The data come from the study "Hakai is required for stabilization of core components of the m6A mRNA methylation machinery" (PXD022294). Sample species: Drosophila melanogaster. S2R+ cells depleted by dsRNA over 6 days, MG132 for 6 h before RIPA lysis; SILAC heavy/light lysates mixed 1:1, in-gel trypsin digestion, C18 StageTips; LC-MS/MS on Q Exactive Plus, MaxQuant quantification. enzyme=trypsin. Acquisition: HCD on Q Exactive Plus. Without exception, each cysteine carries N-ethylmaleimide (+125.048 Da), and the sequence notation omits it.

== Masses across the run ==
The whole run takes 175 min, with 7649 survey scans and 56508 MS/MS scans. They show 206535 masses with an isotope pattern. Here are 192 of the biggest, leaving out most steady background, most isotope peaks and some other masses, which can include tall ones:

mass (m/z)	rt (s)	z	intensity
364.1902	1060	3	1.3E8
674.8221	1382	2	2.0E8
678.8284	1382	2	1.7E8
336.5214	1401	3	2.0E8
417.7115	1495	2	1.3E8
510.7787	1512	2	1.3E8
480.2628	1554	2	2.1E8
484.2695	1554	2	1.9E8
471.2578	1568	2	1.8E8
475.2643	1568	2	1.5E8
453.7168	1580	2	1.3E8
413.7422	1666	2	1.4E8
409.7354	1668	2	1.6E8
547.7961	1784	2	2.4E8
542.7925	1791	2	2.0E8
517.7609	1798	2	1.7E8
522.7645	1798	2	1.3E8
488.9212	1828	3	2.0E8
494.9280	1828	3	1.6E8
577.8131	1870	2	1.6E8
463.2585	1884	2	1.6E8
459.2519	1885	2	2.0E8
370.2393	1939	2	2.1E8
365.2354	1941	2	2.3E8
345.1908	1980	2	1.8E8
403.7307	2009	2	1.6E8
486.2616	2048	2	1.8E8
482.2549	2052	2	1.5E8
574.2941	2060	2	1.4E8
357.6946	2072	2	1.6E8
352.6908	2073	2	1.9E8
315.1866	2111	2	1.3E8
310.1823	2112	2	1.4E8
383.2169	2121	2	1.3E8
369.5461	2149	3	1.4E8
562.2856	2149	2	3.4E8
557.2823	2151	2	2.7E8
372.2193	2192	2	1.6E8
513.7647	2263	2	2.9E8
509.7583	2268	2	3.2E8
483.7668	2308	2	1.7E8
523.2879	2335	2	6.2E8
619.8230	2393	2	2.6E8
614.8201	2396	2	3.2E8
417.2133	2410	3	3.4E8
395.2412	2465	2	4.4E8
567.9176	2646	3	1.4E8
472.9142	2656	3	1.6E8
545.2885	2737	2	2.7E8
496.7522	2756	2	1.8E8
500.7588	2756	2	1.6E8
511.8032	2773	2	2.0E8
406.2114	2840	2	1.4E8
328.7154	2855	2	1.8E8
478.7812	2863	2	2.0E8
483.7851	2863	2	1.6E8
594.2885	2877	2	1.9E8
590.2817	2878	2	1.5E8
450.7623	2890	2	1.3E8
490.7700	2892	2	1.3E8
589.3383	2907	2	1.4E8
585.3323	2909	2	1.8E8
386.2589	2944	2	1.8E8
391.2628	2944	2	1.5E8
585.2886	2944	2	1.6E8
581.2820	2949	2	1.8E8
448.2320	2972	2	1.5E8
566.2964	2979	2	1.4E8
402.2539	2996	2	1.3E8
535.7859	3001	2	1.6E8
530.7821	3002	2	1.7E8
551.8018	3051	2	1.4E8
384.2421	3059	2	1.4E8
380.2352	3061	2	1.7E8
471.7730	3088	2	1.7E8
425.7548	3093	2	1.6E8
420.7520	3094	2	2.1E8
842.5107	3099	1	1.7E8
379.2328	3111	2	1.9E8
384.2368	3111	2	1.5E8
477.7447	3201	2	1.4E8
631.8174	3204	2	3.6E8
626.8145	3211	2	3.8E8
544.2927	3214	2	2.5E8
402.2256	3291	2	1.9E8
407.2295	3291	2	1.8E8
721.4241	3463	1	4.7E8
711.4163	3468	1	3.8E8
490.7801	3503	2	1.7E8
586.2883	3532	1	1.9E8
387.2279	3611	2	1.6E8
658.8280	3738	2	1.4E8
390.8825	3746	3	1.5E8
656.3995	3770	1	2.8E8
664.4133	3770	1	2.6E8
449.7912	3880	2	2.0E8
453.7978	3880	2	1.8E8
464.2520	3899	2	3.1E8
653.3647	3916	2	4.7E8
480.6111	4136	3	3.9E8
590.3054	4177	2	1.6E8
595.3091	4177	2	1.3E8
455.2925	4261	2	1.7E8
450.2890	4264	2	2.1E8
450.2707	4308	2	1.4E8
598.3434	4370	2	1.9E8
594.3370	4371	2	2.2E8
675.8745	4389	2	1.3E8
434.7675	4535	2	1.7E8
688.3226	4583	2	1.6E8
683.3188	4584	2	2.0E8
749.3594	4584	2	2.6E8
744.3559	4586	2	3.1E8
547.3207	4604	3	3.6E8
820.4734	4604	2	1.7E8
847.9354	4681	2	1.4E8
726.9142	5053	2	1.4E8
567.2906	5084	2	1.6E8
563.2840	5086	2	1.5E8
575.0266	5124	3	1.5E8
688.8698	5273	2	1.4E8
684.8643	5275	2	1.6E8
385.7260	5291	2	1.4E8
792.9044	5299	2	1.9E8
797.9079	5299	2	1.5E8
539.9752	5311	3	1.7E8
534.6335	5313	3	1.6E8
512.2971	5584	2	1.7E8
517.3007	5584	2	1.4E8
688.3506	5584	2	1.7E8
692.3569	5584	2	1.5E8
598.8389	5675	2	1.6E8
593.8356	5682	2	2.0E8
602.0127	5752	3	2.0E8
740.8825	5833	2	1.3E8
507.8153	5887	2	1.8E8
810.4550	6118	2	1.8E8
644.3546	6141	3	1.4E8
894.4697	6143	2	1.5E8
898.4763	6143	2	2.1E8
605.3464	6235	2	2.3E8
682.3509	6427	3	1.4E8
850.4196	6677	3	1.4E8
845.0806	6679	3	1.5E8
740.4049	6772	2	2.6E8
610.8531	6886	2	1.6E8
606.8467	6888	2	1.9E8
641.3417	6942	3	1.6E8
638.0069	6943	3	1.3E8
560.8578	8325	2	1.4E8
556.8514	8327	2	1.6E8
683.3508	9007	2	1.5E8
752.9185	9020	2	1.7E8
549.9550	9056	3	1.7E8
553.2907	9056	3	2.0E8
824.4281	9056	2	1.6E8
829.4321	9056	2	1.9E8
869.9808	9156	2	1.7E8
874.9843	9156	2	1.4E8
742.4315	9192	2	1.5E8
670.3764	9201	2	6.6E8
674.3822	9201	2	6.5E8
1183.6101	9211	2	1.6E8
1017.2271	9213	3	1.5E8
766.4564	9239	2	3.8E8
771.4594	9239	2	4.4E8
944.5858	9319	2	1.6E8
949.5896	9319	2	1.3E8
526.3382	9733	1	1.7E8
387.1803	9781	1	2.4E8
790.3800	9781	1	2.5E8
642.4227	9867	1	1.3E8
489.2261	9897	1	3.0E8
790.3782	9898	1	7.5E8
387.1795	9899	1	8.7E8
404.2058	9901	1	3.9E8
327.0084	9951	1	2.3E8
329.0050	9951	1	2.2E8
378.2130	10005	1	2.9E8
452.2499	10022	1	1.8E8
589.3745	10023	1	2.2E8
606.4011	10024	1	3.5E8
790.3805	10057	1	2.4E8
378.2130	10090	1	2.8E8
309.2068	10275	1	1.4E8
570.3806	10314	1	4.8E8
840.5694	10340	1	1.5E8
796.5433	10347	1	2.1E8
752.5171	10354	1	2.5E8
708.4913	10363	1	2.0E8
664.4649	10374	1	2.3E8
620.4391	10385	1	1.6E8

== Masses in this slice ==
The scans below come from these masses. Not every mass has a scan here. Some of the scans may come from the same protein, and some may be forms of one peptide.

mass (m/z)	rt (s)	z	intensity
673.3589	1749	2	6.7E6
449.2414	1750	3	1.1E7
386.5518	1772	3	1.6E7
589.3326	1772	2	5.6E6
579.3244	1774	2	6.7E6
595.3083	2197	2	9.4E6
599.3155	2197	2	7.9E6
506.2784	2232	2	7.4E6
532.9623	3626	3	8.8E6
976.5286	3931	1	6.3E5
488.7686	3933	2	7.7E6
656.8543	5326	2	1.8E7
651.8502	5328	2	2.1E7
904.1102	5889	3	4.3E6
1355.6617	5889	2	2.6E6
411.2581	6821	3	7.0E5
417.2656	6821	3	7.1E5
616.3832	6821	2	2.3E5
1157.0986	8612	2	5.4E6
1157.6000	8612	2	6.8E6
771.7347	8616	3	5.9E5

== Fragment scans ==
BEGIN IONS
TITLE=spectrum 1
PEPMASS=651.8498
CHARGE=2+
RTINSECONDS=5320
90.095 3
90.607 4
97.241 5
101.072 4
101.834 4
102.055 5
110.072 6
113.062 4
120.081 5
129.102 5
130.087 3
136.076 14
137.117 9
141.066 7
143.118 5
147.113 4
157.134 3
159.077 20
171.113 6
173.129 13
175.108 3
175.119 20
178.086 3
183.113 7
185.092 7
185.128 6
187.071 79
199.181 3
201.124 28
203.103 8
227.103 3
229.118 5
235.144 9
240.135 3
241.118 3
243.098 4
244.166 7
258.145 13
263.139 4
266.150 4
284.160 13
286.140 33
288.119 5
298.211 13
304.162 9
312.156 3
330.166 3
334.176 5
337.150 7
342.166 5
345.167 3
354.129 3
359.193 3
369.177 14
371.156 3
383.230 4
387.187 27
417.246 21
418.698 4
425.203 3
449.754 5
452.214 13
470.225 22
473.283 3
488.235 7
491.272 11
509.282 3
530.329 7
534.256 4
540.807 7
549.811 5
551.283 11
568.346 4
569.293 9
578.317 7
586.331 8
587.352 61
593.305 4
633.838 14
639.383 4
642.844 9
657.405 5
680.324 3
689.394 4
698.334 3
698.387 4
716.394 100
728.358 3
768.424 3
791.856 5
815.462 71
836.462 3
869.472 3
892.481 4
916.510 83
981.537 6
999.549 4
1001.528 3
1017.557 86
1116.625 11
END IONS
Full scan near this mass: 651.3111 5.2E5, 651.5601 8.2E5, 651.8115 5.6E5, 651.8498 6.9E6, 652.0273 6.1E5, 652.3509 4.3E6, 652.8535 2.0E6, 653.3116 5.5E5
Peptide: GEVTTVEGIIER (confidence 99%)
Explained peaks:
  102.055 imm E
  159.077 a2
  173.129 internal VT-CO
  175.108 internal TT-CO
  175.119 y1
  183.113 internal VT-H2O
  185.092 internal TT-H2O
  187.071 b2
  201.124 internal VT
  203.103 internal TT
  229.118 internal EV
  258.145 a3
  286.140 b3
  304.162 y2
  312.156 internal EVT-H2O
  330.166 internal EVT
  359.193 a4
  369.177 b4-H2O
  387.187 b4
  417.246 y3
  449.754 y8-H2O^2
  470.225 b5-H2O
  488.235 b5
  509.282 y9^2
  530.329 y4
  549.811 y10-H2O^2
  569.293 b6-H2O
  587.352 y5
  642.844 p-H2O^2
  698.334 b7-H2O
  698.387 y6-H2O
  716.394 y6
  815.462 y7
  916.510 y8
  1017.557 y9
  1116.625 y10
Likely interfering peptide: VAPEEHPVLLTEAPLNPK/3 at m/z 652.03, with y1 147.113, b2 171.113, y2 244.166, y5 568.346, y6 639.383, y7 768.424, y8 869.472

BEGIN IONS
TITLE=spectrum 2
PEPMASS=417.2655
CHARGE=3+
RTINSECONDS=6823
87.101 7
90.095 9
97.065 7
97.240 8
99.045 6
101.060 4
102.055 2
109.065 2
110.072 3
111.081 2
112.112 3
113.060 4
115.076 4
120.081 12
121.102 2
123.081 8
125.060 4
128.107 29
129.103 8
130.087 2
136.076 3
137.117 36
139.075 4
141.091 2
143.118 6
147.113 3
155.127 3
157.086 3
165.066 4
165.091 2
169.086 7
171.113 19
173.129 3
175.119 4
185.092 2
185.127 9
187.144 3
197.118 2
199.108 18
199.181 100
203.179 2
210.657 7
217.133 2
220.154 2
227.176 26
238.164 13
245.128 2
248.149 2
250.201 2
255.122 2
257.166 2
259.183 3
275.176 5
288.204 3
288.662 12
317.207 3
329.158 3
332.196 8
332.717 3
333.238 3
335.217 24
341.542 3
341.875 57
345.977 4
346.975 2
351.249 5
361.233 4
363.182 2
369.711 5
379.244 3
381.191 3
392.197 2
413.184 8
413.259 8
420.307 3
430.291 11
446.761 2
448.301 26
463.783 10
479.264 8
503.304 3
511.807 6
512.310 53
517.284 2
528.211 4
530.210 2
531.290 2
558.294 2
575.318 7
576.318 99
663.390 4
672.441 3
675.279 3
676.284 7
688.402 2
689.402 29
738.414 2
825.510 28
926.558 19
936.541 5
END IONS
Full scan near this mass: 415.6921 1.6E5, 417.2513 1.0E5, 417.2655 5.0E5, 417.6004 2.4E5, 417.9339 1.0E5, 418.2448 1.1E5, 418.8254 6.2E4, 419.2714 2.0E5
Peptide: LLPTK[Label:13C(6)15N(2)]IPFFR[Label:13C(6)15N(4)] (confidence 99%)
Explained peaks:
  120.081 imm F
  171.113 internal PT-CO
  185.127 y1
  199.108 internal PT
  199.181 a2
  217.133 internal PF-CO
  220.154 internal TK[Label:13C(6)15N(2)]-H2O
  227.176 b2
  238.164 internal TK[Label:13C(6)15N(2)]
  245.128 internal PF
  250.201 internal K[Label:13C(6)15N(2)]I
  288.662 y4^2
  317.207 internal PTK[Label:13C(6)15N(2)]-H2O
  332.196 y2
  333.238 internal TK[Label:13C(6)15N(2)]I-H2O
  335.217 internal PTK[Label:13C(6)15N(2)]
  341.875 y8^3
  351.249 internal TK[Label:13C(6)15N(2)]I
  392.197 internal PFF
  413.259 y6^2
  448.301 internal LPTK[Label:13C(6)15N(2)]
  463.783 y7^2
  479.264 y3
  503.304 y8-H2O^2
  512.310 y8^2
  576.318 y4
  689.402 y5
  825.510 y6
  926.558 y7

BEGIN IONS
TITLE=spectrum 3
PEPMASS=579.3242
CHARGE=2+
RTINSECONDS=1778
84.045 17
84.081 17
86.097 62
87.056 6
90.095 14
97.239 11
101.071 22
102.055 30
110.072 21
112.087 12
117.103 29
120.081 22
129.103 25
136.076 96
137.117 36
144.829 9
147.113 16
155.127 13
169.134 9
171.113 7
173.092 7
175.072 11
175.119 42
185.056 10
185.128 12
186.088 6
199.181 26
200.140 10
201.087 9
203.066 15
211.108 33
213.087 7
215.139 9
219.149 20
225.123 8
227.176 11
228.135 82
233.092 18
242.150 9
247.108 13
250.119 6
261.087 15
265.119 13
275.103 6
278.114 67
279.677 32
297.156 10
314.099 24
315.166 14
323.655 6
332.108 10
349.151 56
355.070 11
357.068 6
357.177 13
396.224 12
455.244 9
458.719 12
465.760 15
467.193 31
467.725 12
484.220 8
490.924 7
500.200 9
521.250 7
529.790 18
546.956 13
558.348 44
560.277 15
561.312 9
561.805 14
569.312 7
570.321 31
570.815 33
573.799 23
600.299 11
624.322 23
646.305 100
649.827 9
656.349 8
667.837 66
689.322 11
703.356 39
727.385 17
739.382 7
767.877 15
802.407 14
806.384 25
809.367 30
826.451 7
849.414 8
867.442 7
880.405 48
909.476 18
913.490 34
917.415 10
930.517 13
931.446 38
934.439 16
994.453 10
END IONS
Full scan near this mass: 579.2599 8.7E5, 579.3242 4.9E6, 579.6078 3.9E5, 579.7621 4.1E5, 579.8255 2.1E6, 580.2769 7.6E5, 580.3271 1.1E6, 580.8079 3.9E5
Peptide: VQSVADLNRR (confidence 98%)
Explained peaks:
  84.045 imm Q-NH3
  86.097 imm L/I
  87.056 imm N
  101.071 imm Q
  112.087 imm R-NH3
  175.119 y1
  200.140 a2
  211.108 b2-NH3
  228.135 b2
  297.156 b3-H2O
  315.166 b3
  396.224 b4-H2O
  465.760 y8^2
  529.790 y9^2
  558.348 y4
  570.321 p-H2O^2
  570.815 p-NH3^2
  600.299 b6
  656.349 y5-NH3
  727.385 y6-NH3
  826.451 y7-NH3
  913.490 y8-NH3
  930.517 y8

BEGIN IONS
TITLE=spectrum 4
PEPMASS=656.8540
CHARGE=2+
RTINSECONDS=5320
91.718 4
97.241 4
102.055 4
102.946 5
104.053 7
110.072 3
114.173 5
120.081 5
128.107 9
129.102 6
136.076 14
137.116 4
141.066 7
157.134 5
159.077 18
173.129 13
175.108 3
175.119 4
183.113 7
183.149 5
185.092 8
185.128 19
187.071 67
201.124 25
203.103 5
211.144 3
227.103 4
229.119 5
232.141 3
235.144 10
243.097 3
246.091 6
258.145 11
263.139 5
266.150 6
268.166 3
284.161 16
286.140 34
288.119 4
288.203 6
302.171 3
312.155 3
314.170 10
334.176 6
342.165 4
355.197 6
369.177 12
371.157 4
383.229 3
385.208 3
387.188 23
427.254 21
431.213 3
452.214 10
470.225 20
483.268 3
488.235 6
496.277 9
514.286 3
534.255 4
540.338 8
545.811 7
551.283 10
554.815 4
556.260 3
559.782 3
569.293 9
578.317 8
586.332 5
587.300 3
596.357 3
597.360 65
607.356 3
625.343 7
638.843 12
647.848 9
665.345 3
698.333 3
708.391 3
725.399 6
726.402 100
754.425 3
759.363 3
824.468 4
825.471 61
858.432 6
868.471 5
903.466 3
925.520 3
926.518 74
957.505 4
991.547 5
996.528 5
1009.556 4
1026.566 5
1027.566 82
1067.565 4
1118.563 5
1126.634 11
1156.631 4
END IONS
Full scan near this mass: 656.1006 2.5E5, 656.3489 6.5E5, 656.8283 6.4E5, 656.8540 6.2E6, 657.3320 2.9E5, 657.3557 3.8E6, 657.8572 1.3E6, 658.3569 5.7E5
Compared with scan 1, this peptide measures about 10.01 Da heavier. Shared peaks include that scan's b2, b3, b4 and b5. Shifted by that mass: that scan's y1 to 185.128, y2 to 314.170, y3 to 427.254, y4 to 540.338, y5 to 597.360.
Peptide: GEVTTVEGIIER[Label:13C(6)15N(4)] (confidence 99%)
Explained peaks:
  102.055 imm E
  159.077 a2
  173.129 internal VT-CO
  175.108 internal TT-CO
  183.113 internal VT-H2O
  185.092 internal TT-H2O
  185.128 y1
  187.071 b2
  201.124 internal VT
  203.103 internal TT
  229.119 internal EV
  258.145 a3
  284.161 internal VTT-H2O
  286.140 b3
  302.171 internal VTT
  314.170 y2
  369.177 b4-H2O
  387.188 b4
  427.254 y3
  431.213 internal EVTT
  470.225 b5-H2O
  488.235 b5
  514.286 y9^2
  540.338 y4
  554.815 y10-H2O^2
  569.293 b6-H2O
  587.300 b6
  597.360 y5
  647.848 p-H2O^2
  698.333 b7-H2O
  708.391 y6-H2O
  726.402 y6
  825.471 y7
  926.518 y8
  1009.556 y9-H2O
  1027.566 y9
  1126.634 y10

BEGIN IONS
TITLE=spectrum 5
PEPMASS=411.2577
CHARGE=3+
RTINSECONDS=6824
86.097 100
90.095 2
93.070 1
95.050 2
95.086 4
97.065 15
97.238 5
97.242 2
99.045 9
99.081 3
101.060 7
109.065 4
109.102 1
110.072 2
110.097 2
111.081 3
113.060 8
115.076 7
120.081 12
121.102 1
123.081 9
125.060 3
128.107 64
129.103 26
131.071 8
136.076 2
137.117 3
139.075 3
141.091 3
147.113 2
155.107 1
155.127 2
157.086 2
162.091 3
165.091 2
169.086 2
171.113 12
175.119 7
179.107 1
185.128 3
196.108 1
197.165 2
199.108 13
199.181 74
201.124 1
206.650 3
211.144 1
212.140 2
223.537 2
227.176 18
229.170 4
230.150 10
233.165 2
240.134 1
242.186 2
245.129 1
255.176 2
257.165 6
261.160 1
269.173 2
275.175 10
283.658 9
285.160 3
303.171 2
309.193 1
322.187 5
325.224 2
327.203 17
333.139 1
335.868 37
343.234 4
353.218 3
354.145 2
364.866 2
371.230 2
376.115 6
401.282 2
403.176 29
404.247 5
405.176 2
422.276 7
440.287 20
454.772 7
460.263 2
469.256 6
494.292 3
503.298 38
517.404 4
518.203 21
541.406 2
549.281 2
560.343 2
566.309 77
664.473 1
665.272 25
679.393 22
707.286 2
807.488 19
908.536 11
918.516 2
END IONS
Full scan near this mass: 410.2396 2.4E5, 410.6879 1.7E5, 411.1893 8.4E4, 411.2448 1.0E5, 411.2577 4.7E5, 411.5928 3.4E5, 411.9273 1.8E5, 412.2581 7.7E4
Relative to scan 2, this peptide measures about 18.02 Da lighter. The peaks in common include scan 2's b2. Shifted by that mass, divided by the ion's charge: scan 2's y6 to 807.488, y6^2 to 404.247, y7 to 908.536, y7^2 to 454.772, y8^2 to 503.298.
Peptide: LLPTKIPFFR (confidence 99%)
Explained peaks:
  86.097 imm L/I
  120.081 imm F
  171.113 internal PT-CO
  175.119 y1
  199.108 internal PT
  199.181 a2
  211.144 internal LP
  212.140 internal TK-H2O
  227.176 b2
  230.150 internal TK
  242.186 internal KI
  245.129 internal PF
  283.658 y4^2
  309.193 internal PTK-H2O
  322.187 y2
  325.224 internal TKI-H2O
  327.203 internal PTK
  335.868 y8^3
  343.234 internal TKI
  404.247 y6^2
  440.287 internal LPTK
  454.772 y7^2
  469.256 y3
  494.292 y8-H2O^2
  503.298 y8^2
  549.281 y4-NH3
  566.309 y4
  679.393 y5
  807.488 y6
  908.536 y7

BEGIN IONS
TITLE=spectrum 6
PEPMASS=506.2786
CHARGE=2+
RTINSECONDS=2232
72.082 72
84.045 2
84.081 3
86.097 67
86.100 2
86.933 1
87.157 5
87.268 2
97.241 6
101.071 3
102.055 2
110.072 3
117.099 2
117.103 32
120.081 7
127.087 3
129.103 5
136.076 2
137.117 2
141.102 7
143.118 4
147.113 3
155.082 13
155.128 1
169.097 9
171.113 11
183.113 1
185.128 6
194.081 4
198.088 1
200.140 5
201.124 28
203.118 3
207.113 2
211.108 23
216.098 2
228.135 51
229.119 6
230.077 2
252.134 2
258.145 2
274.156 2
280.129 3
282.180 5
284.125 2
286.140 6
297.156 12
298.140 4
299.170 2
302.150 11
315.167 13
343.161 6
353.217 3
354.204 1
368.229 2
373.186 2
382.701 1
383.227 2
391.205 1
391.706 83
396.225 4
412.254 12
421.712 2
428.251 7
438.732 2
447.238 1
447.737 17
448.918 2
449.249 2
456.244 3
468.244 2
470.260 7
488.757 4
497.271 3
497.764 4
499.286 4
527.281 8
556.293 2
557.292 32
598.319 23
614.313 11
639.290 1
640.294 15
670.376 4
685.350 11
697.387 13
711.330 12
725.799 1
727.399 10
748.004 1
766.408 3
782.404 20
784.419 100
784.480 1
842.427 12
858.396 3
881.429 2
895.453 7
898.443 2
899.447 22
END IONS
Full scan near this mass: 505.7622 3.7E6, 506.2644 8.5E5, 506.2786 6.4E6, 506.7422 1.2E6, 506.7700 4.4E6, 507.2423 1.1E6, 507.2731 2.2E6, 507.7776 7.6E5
Relative to scan 3, this peptide measures about 146.09 Da lighter. Shared peaks include scan 3's b2 and b3. Shifted by that mass: that scan's y4 to 412.254 (y3 here), y8 to 784.419 (y7 here).
Peptide: VQSVADLNR[Label:13C(6)15N(4)] (confidence 99%)
Explained peaks:
  72.082 imm V
  84.045 imm Q-NH3
  86.097 imm L/I
  101.071 imm Q
  143.118 internal VA-CO
  171.113 internal VA
  185.128 y1
  198.088 internal QS-H2O
  200.140 a2
  201.124 internal DL-CO
  211.108 b2-NH3
  216.098 internal QS
  228.135 b2
  229.119 internal DL
  258.145 internal SVA
  286.140 internal VAD
  297.156 b3-H2O
  298.140 b3-NH3
  299.170 y2
  315.167 b3
  343.161 internal DLN
  396.225 b4-H2O
  412.254 y3
  447.737 y8-H2O^2
  468.244 b5-NH3
  497.271 p-H2O^2
  497.764 p-NH3^2
  527.281 y4
  598.319 y5
  697.387 y6
  766.408 y7-H2O
  784.419 y7
  895.453 y8-NH3

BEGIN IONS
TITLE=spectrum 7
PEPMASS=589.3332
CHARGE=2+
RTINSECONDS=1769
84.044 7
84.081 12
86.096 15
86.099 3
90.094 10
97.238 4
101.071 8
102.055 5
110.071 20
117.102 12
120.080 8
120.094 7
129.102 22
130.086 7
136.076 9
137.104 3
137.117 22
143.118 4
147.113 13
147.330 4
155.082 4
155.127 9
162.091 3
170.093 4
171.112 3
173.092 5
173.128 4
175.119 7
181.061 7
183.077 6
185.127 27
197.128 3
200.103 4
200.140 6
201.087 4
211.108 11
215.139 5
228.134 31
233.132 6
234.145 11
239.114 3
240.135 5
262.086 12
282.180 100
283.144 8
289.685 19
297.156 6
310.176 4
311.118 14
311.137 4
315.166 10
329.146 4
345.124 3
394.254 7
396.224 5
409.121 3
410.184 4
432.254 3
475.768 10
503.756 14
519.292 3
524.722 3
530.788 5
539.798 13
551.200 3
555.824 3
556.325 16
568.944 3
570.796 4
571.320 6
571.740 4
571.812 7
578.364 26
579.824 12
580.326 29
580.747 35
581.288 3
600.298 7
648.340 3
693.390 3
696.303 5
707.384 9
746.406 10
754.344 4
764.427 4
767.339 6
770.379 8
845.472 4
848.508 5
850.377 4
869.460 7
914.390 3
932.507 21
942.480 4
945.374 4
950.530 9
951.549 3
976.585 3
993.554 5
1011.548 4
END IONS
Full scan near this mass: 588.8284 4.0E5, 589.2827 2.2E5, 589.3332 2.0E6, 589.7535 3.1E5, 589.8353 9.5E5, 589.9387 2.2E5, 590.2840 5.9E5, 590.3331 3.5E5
Compared with scan 3, this peptide measures about 20.02 Da heavier. Shared peaks include that scan's b2, b3 and b6. Shifted by that mass, divided by the ion's charge: that scan's y4 to 578.364, y8 to 950.530, y8^2 to 475.768, y9^2 to 539.798.
Peptide: VQSVADLNR[Label:13C(6)15N(4)]R[Label:13C(6)15N(4)] (confidence 99%)
Explained peaks:
  84.044 imm Q-NH3
  86.096 imm L/I
  101.071 imm Q
  185.127 y1
  200.140 a2
  211.108 b2-NH3
  228.134 b2
  297.156 b3-H2O
  315.166 b3
  396.224 b4-H2O
  432.254 y7^2
  475.768 y8^2
  530.788 y9-H2O^2
  539.798 y9^2
  578.364 y4
  580.326 p-H2O^2
  600.298 b6
  693.390 y5
  764.427 y6
  950.530 y8

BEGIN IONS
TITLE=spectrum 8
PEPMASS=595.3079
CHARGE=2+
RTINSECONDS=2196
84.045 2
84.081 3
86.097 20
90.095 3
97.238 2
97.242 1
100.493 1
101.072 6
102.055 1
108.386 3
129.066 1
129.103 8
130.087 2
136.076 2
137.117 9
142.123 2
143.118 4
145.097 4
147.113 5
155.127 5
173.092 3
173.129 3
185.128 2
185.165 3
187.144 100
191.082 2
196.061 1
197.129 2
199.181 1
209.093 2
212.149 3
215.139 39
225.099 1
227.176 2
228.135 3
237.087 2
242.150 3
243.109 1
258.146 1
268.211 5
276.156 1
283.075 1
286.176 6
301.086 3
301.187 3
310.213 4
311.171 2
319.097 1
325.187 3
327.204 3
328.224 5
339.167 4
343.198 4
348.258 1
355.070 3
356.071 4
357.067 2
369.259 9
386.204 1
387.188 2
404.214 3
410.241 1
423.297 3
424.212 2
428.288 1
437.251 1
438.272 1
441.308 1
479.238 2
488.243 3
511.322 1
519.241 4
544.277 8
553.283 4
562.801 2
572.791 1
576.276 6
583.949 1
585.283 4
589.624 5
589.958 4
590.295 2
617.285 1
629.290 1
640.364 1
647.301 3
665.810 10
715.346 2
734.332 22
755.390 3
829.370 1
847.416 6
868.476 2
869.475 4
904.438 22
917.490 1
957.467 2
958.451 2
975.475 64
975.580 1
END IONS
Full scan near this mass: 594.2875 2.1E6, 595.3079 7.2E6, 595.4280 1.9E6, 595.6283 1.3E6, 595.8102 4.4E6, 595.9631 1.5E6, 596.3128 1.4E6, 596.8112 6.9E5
Peptide: TIAGLSQDQEK (confidence 99%)
Explained peaks:
  84.045 imm E-H2O
  84.081 imm K-NH3
  86.097 imm L/I
  101.072 imm Q
  102.055 imm E
  129.066 internal AG
  129.103 y1-H2O
  130.087 y1-NH3
  147.113 y1
  185.128 internal IA
  187.144 a2
  197.129 b2-H2O
  215.139 b2
  242.150 internal IAG
  258.146 y2-H2O
  276.156 y2
  286.176 b3
  325.187 b4-H2O
  343.198 b4
  386.204 y3-H2O
  387.188 y3-NH3
  404.214 y3
  424.212 y7^2
  438.272 b5-H2O
  479.238 y9-H2O^2
  488.243 y9^2
  519.241 y4
  629.290 y5-H2O
  647.301 y5
  734.332 y6
  847.416 y7
  904.438 y8
  957.467 y9-H2O
  958.451 y9-NH3
  975.475 y9

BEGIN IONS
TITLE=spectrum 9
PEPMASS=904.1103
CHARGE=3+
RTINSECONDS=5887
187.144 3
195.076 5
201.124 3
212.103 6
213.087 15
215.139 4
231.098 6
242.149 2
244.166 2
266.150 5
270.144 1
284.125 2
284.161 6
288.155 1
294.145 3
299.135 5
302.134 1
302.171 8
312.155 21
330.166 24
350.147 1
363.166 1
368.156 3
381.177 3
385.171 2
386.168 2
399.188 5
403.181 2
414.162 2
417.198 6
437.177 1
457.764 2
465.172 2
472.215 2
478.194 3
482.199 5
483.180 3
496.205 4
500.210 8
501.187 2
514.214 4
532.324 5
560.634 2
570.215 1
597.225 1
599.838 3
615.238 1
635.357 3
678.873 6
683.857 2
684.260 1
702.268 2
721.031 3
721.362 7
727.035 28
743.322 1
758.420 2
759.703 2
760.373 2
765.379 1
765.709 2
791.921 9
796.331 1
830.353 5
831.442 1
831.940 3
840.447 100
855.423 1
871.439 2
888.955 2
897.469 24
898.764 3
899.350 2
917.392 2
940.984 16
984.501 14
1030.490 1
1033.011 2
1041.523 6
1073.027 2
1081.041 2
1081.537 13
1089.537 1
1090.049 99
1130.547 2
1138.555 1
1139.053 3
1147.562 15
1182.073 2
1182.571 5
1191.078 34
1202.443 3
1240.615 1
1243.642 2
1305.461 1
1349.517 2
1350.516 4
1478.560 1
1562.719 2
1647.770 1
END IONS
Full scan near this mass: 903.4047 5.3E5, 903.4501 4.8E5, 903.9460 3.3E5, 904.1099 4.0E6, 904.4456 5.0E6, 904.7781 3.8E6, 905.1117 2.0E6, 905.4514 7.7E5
Peptide: [Acetyl]-STVSDPNSSNPPESAGNIRPEPIFR (confidence 99%)
Explained peaks:
  201.124 internal TV
  212.103 internal PN
  213.087 b2-H2O
  231.098 b2
  270.144 internal TVS-H2O
  284.125 internal VSD-H2O
  288.155 internal TVS
  299.135 internal PNS
  302.134 internal VSD
  302.171 a3
  312.155 b3-H2O
  330.166 b3
  385.171 internal PESA
  386.168 internal PNSS
  399.188 b4-H2O
  403.181 internal TVSD
  414.162 internal SDPN
  417.198 b4
  457.764 y7^2
  500.210 internal PNSSN
  514.214 b5-H2O
  532.324 y4
  599.838 y10^2
  635.357 y11^2
  678.873 y12^2
  743.322 b7
  758.420 y6
  791.921 y14^2
  830.353 b8
  831.442 y15-H2O^2
  831.940 y15-NH3^2
  840.447 y15^2
  888.955 y16-NH3^2
  897.469 y16^2
  917.392 b9
  940.984 y17^2
  984.501 y18^2
  1033.011 y19-NH3^2
  1041.523 y19^2
  1081.041 y20-H2O^2
  1081.537 y20-NH3^2
  1090.049 y20^2
  1138.555 y21-H2O^2
  1139.053 y21-NH3^2
  1147.562 y21^2
  1182.073 y22-H2O^2
  1182.571 y22-NH3^2
  1191.078 y22^2
  1240.615 y23^2

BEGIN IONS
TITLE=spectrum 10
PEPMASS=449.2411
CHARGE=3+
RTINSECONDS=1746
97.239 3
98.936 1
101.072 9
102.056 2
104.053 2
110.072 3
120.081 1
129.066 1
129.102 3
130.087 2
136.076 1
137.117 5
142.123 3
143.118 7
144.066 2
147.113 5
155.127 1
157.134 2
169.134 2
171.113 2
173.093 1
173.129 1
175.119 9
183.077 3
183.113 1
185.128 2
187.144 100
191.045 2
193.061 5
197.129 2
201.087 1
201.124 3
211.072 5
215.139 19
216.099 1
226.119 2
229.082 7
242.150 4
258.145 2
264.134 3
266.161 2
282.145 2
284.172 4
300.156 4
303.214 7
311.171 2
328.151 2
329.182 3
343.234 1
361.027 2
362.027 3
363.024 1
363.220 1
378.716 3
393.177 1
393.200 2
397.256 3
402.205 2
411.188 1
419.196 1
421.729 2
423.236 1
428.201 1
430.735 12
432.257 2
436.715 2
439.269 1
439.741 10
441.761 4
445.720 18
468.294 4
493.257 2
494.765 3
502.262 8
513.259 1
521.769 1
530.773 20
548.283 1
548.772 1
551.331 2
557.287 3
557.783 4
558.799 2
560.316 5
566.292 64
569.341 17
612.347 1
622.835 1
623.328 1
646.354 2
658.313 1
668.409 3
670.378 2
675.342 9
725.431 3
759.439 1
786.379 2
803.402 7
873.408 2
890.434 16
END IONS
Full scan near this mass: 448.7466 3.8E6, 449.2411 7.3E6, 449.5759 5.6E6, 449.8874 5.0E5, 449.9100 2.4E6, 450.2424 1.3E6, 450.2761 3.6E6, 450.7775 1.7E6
Relative to scan 8, the neutral mass is about 156.10 Da heavier. Shared peaks include scan 8's b2. Shifted by that mass: scan 8's y1 to 303.214 (y2 here), y2 to 432.257 (y3 here), y3 to 560.316 (y4 here), y4 to 675.342 (y5 here), y5 to 803.402 (y6 here).
Peptide: TIAGLSQDQEKR (confidence 99%)
Explained peaks:
  101.072 imm Q
  102.056 imm E
  129.066 internal AG
  143.118 internal GL-CO
  157.134 internal IA-CO
  171.113 internal GL
  173.129 internal LS-CO
  175.119 y1
  183.113 internal LS-H2O
  185.128 internal IA
  187.144 a2
  197.129 b2-H2O
  201.124 internal LS
  215.139 b2
  216.099 internal SQ
  242.150 internal IAG
  258.145 internal EK
  303.214 y2
  311.171 internal LSQ-H2O
  329.182 internal LSQ
  393.200 y6-H2O^2
  402.205 y6^2
  432.257 y3
  436.715 y7-H2O^2
  445.720 y7^2
  493.257 y8-H2O^2
  502.262 y8^2
  521.769 y9-H2O^2
  530.773 y9^2
  557.287 y10-H2O^2
  557.783 y10-NH3^2
  560.316 y4
  566.292 y10^2
  622.835 y11^2
  658.313 y5-NH3
  675.342 y5
  786.379 y6-NH3
  803.402 y6
  873.408 y7-NH3
  890.434 y7

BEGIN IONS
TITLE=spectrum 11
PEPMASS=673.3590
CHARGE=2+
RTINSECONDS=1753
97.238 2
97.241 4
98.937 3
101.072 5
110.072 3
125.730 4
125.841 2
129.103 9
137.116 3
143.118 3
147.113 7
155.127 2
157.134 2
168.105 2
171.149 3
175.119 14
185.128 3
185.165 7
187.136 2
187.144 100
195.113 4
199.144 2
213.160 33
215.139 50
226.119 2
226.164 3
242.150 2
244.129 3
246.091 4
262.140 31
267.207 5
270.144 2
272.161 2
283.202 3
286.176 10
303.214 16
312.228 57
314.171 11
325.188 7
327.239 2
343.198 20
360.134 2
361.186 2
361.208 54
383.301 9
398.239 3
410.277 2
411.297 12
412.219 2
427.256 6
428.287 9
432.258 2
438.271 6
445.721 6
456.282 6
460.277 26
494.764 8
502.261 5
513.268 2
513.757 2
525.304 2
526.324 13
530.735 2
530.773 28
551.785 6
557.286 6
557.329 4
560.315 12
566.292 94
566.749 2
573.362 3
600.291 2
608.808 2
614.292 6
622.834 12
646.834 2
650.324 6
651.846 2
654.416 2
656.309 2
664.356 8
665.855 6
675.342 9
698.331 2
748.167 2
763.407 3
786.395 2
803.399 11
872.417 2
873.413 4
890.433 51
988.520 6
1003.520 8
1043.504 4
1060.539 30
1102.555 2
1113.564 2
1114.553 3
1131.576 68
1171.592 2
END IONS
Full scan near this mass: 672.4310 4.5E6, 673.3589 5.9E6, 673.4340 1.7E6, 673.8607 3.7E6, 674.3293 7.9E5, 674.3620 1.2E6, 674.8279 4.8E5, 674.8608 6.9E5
The same neutral mass as scan 10, in a different charge state and at about the same time. Shared peaks include scan 10's y5, y6, y7, y7^2, y8^2, y9^2, y10^2 and y11^2.
Peptide: TIAGLSQDQEKR (confidence 99%)
Explained peaks:
  101.072 imm Q
  157.134 internal IA-CO
  175.119 y1
  185.128 internal IA
  187.144 a2
  215.139 b2
  242.150 internal IAG
  286.176 b3
  303.214 y2
  325.188 b4-H2O
  343.198 b4
  428.287 a5
  432.258 y3
  438.271 b5-H2O
  445.721 y7^2
  456.282 b5
  502.261 y8^2
  525.304 b6-H2O
  530.773 y9^2
  557.286 y10-H2O^2
  560.315 y4
  566.292 y10^2
  622.834 y11^2
  664.356 p-H2O^2
  675.342 y5
  786.395 b8
  803.399 y6
  872.417 y7-H2O
  873.413 y7-NH3
  890.433 y7
  1003.520 y8
  1043.504 b10
  1060.539 y9
  1113.564 y10-H2O
  1114.553 y10-NH3
  1131.576 y10
  1171.592 b11

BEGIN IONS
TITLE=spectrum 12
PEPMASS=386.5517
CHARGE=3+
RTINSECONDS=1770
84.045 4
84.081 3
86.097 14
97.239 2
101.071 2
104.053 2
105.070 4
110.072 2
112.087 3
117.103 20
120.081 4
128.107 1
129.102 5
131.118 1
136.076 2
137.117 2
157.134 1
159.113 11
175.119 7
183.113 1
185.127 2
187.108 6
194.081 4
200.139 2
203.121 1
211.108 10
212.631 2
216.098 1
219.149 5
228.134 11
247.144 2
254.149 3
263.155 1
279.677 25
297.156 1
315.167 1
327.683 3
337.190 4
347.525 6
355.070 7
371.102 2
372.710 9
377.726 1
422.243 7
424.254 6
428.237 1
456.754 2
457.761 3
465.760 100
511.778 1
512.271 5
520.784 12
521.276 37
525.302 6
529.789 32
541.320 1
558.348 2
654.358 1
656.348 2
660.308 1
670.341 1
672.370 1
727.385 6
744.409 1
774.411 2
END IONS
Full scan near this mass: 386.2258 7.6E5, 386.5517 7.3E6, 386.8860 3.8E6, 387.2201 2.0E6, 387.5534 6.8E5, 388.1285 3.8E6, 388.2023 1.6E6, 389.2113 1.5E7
The same neutral mass as scan 3, in a different charge state and at about the same time. The peaks in common include that scan's b2, b3, y1, y4, y8^2 and y9^2.
Peptide: VQSVADLNRR (confidence 99%)
Explained peaks:
  84.045 imm Q-NH3
  86.097 imm L/I
  101.071 imm Q
  112.087 imm R-NH3
  159.113 internal SV-CO
  175.119 y1
  187.108 internal SV
  200.139 a2
  211.108 b2-NH3
  216.098 internal QS
  228.134 b2
  279.677 y4^2
  297.156 b3-H2O
  315.167 b3
  337.190 y5^2
  372.710 y6^2
  422.243 y7^2
  428.237 y3-NH3
  456.754 y8-H2O^2
  465.760 y8^2
  520.784 y9-H2O^2
  521.276 y9-NH3^2
  529.789 y9^2
  541.320 y4-NH3
  558.348 y4
  656.348 y5-NH3
  727.385 y6-NH3
  744.409 y6

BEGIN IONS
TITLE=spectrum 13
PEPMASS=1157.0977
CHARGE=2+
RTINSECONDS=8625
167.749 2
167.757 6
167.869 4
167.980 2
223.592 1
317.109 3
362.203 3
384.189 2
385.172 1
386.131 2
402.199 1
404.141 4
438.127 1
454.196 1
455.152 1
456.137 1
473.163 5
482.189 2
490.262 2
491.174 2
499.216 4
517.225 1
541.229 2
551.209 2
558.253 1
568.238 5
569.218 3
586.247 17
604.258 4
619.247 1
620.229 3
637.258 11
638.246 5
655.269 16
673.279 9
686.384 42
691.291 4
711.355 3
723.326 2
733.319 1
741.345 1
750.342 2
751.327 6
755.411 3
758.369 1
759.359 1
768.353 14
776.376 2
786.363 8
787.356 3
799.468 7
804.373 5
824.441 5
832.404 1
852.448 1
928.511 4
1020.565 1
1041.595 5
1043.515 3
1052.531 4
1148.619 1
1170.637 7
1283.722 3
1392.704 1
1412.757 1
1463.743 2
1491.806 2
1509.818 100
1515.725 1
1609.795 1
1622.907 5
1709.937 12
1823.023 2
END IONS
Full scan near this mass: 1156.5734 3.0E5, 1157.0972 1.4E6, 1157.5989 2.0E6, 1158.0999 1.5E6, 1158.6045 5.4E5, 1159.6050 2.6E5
Peptide: SDNSSISIPEIELEIPVQSQK (confidence 99%)
Explained peaks:
  317.109 b3
  362.203 y3
  386.131 b4-H2O
  402.199 internal NSSI
  404.141 b4
  473.163 b5-H2O
  490.262 y4
  491.174 b5
  586.247 b6-H2O
  604.258 b6
  673.279 b7-H2O
  686.384 y6
  691.291 b7
  711.355 internal PEIELE
  755.411 y13^2
  776.376 a8
  786.363 b8-H2O
  799.468 y7
  804.373 b8
  928.511 y8
  1041.595 y9
  1170.637 y10
  1283.722 y11
  1412.757 y12
  1491.806 y13-H2O
  1509.818 y13
  1609.795 b15-H2O
  1622.907 y14
  1709.937 y15
  1823.023 y16

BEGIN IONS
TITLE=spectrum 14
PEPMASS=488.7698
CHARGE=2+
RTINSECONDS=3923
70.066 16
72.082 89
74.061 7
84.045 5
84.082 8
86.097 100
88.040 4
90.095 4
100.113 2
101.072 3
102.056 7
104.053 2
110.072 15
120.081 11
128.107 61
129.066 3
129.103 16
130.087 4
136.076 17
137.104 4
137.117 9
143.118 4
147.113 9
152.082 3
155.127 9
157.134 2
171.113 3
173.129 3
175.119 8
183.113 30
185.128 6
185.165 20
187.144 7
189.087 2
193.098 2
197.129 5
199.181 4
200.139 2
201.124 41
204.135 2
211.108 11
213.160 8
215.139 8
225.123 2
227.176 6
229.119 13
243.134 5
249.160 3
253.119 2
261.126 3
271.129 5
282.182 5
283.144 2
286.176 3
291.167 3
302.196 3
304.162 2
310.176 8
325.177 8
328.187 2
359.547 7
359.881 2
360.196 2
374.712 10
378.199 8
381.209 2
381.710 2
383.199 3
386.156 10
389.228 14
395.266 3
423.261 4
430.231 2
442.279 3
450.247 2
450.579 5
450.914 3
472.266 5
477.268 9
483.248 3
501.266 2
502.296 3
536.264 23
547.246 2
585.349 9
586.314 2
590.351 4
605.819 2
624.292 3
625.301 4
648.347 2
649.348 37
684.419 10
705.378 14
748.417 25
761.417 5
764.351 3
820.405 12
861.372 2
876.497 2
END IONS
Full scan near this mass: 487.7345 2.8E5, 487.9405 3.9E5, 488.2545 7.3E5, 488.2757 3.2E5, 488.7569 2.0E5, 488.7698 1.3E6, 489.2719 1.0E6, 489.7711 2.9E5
Peptide: EVVLM[Oxidation]SFK[Label:13C(6)15N(2)] (confidence 99%)
Explained peaks:
  72.082 imm V
  84.045 imm E-H2O
  86.097 imm L/I
  102.056 a1
  104.053 imm M
  120.081 imm F
  137.117 y1-H2O
  155.127 y1
  185.165 internal VL-CO
  201.124 a2
  211.108 b2-H2O
  213.160 internal VL
  229.119 b2
  261.126 internal LM[Oxidation]
  302.196 y2
  310.176 b3-H2O
  325.177 y5^2
  328.187 b3
  360.196 internal VLM[Oxidation]
  374.712 y6^2
  389.228 y3
  423.261 b4-H2O
  472.266 y4-CH4SO
  536.264 y4
  585.349 y5-CH4SO
  649.348 y5
  684.419 y6-CH4SO
  748.417 y6

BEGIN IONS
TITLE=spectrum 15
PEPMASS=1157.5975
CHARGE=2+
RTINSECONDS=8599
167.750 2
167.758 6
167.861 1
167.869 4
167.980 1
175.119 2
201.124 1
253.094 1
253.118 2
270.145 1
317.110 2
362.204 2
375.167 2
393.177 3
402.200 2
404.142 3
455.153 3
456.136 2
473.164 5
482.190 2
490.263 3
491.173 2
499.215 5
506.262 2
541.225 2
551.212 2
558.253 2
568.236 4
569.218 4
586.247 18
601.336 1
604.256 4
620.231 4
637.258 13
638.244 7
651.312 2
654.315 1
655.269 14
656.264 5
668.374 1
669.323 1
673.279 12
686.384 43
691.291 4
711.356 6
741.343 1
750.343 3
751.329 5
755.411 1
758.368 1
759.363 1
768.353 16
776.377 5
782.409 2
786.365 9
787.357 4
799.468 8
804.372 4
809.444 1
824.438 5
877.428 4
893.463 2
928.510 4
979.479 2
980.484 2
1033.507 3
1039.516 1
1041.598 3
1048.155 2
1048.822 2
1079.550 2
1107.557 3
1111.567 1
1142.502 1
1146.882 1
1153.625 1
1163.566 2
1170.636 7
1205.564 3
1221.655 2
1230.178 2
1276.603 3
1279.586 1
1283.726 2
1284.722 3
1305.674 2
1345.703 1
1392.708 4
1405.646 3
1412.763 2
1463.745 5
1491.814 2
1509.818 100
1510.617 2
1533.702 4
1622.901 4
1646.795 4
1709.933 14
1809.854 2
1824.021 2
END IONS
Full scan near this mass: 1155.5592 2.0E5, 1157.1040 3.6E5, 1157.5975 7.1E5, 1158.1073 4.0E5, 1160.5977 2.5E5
Peptide: SDNSSISIPEIELEIPVQSQK via the M+1 peak (confidence 99%)
Explained peaks:
  201.124 internal SI
  317.110 b3
  362.204 y3
  402.200 internal NSSI
  404.142 b4
  473.164 b5-H2O
  490.263 y4
  491.173 b5
  586.247 b6-H2O
  604.256 b6
  668.374 y6-H2O
  673.279 b7-H2O
  686.384 y6
  691.291 b7
  711.356 internal PEIELE
  755.411 y13^2
  776.377 a8
  786.365 b8-H2O
  799.468 y7
  804.372 b8
  928.510 y8
  1041.598 y9
  1170.636 y10
  1283.726 y11
  1284.722 y11 M+1
  1412.763 y12
  1491.814 y13-H2O
  1509.818 y13
  1622.901 y14
  1709.933 y15

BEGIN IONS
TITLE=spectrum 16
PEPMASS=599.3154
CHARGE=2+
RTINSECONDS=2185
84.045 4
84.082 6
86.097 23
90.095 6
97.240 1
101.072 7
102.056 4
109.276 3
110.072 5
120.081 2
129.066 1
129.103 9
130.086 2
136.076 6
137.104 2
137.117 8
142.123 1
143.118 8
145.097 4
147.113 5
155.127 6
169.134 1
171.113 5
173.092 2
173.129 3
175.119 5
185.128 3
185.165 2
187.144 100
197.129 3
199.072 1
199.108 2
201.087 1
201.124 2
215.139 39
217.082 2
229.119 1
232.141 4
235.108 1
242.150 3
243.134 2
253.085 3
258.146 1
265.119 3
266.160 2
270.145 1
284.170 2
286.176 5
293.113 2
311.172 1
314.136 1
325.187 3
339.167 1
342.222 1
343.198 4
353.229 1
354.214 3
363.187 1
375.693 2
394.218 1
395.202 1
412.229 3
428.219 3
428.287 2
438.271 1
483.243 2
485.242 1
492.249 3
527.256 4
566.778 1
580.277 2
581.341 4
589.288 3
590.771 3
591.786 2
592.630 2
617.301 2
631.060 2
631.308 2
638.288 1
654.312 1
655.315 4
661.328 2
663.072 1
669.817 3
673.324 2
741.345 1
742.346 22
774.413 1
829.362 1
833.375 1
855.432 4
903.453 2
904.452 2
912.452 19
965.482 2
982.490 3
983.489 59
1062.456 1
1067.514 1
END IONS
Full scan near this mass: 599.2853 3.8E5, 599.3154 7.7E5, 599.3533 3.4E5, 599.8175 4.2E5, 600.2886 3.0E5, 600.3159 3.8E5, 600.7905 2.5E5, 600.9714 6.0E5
Relative to scan 8, this peptide measures about 8.01 Da heavier. Shared peaks include scan 8's b2, b3 and b4. Moved by the same mass: that scan's y1 to 155.127, y2 to 284.170, y3 to 412.229, y4 to 527.256, y5 to 655.315.
Peptide: TIAGLSQDQEK[Label:13C(6)15N(2)] (confidence 99%)
Explained peaks:
  84.045 imm E-H2O
  86.097 imm L/I
  101.072 imm Q
  102.056 imm E
  129.066 internal AG
  137.117 y1-H2O
  143.118 internal GL-CO
  155.127 y1
  171.113 internal GL
  173.129 internal LS-CO
  185.128 internal IA
  187.144 a2
  197.129 b2-H2O
  201.124 internal LS
  215.139 b2
  242.150 internal IAG
  258.146 internal GLS
  266.160 y2-H2O
  284.170 y2
  286.176 b3
  325.187 b4-H2O
  343.198 b4
  394.218 y3-H2O
  395.202 y3-NH3
  412.229 y3
  428.219 y7^2
  438.271 b5-H2O
  483.243 y9-H2O^2
  492.249 y9^2
  527.256 y4
  638.288 y5-NH3
  655.315 y5
  742.346 y6
  855.432 y7
  912.452 y8
  965.482 y9-H2O
  983.489 y9

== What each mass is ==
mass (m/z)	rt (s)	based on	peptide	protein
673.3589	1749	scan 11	TIAGLSQDQEKR	Zpr1
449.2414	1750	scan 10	TIAGLSQDQEKR	Zpr1
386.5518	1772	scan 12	VQSVADLNRR	Zpr1
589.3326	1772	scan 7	VQSVADLNR[Label:13C(6)15N(4)]R[Label:13C(6)15N(4)]	Zpr1
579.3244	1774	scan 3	VQSVADLNRR	Zpr1
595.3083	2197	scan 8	TIAGLSQDQEK	Zpr1
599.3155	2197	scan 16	TIAGLSQDQEK[Label:13C(6)15N(2)]	Zpr1
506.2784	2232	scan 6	VQSVADLNR[Label:13C(6)15N(4)]	Zpr1
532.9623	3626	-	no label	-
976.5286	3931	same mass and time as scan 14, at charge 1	EVVLM[Oxidation]SFK[Label:13C(6)15N(2)]	Zpr1
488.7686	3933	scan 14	EVVLM[Oxidation]SFK[Label:13C(6)15N(2)]	Zpr1
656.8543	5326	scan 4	GEVTTVEGIIER[Label:13C(6)15N(4)]	Zpr1
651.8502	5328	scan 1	GEVTTVEGIIER	Zpr1
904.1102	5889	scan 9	[Acetyl]-STVSDPNSSNPPESAGNIRPEPIFR	Zpr1
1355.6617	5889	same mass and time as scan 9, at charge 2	[Acetyl]-STVSDPNSSNPPESAGNIRPEPIFR	Zpr1
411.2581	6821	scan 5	LLPTKIPFFR	Zpr1
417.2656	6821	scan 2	LLPTK[Label:13C(6)15N(2)]IPFFR[Label:13C(6)15N(4)]	Zpr1
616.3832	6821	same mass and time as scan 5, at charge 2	LLPTKIPFFR	Zpr1
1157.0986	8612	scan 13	SDNSSISIPEIELEIPVQSQK	Zpr1
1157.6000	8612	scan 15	SDNSSISIPEIELEIPVQSQK via the M+1 peak	Zpr1
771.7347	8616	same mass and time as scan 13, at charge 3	SDNSSISIPEIELEIPVQSQK	Zpr1

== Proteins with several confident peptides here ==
- Scans 1, 2, 3, 4, 5, 6, 7, 8, 9, 10, 11, 12, 13, 14, 15 and 16: 9 peptides of Zinc finger protein ZPR1 (Zpr1, Q9W379). These scans cover residues 2-26, 54-71, 99-108 and 112-156 of its 457 residues.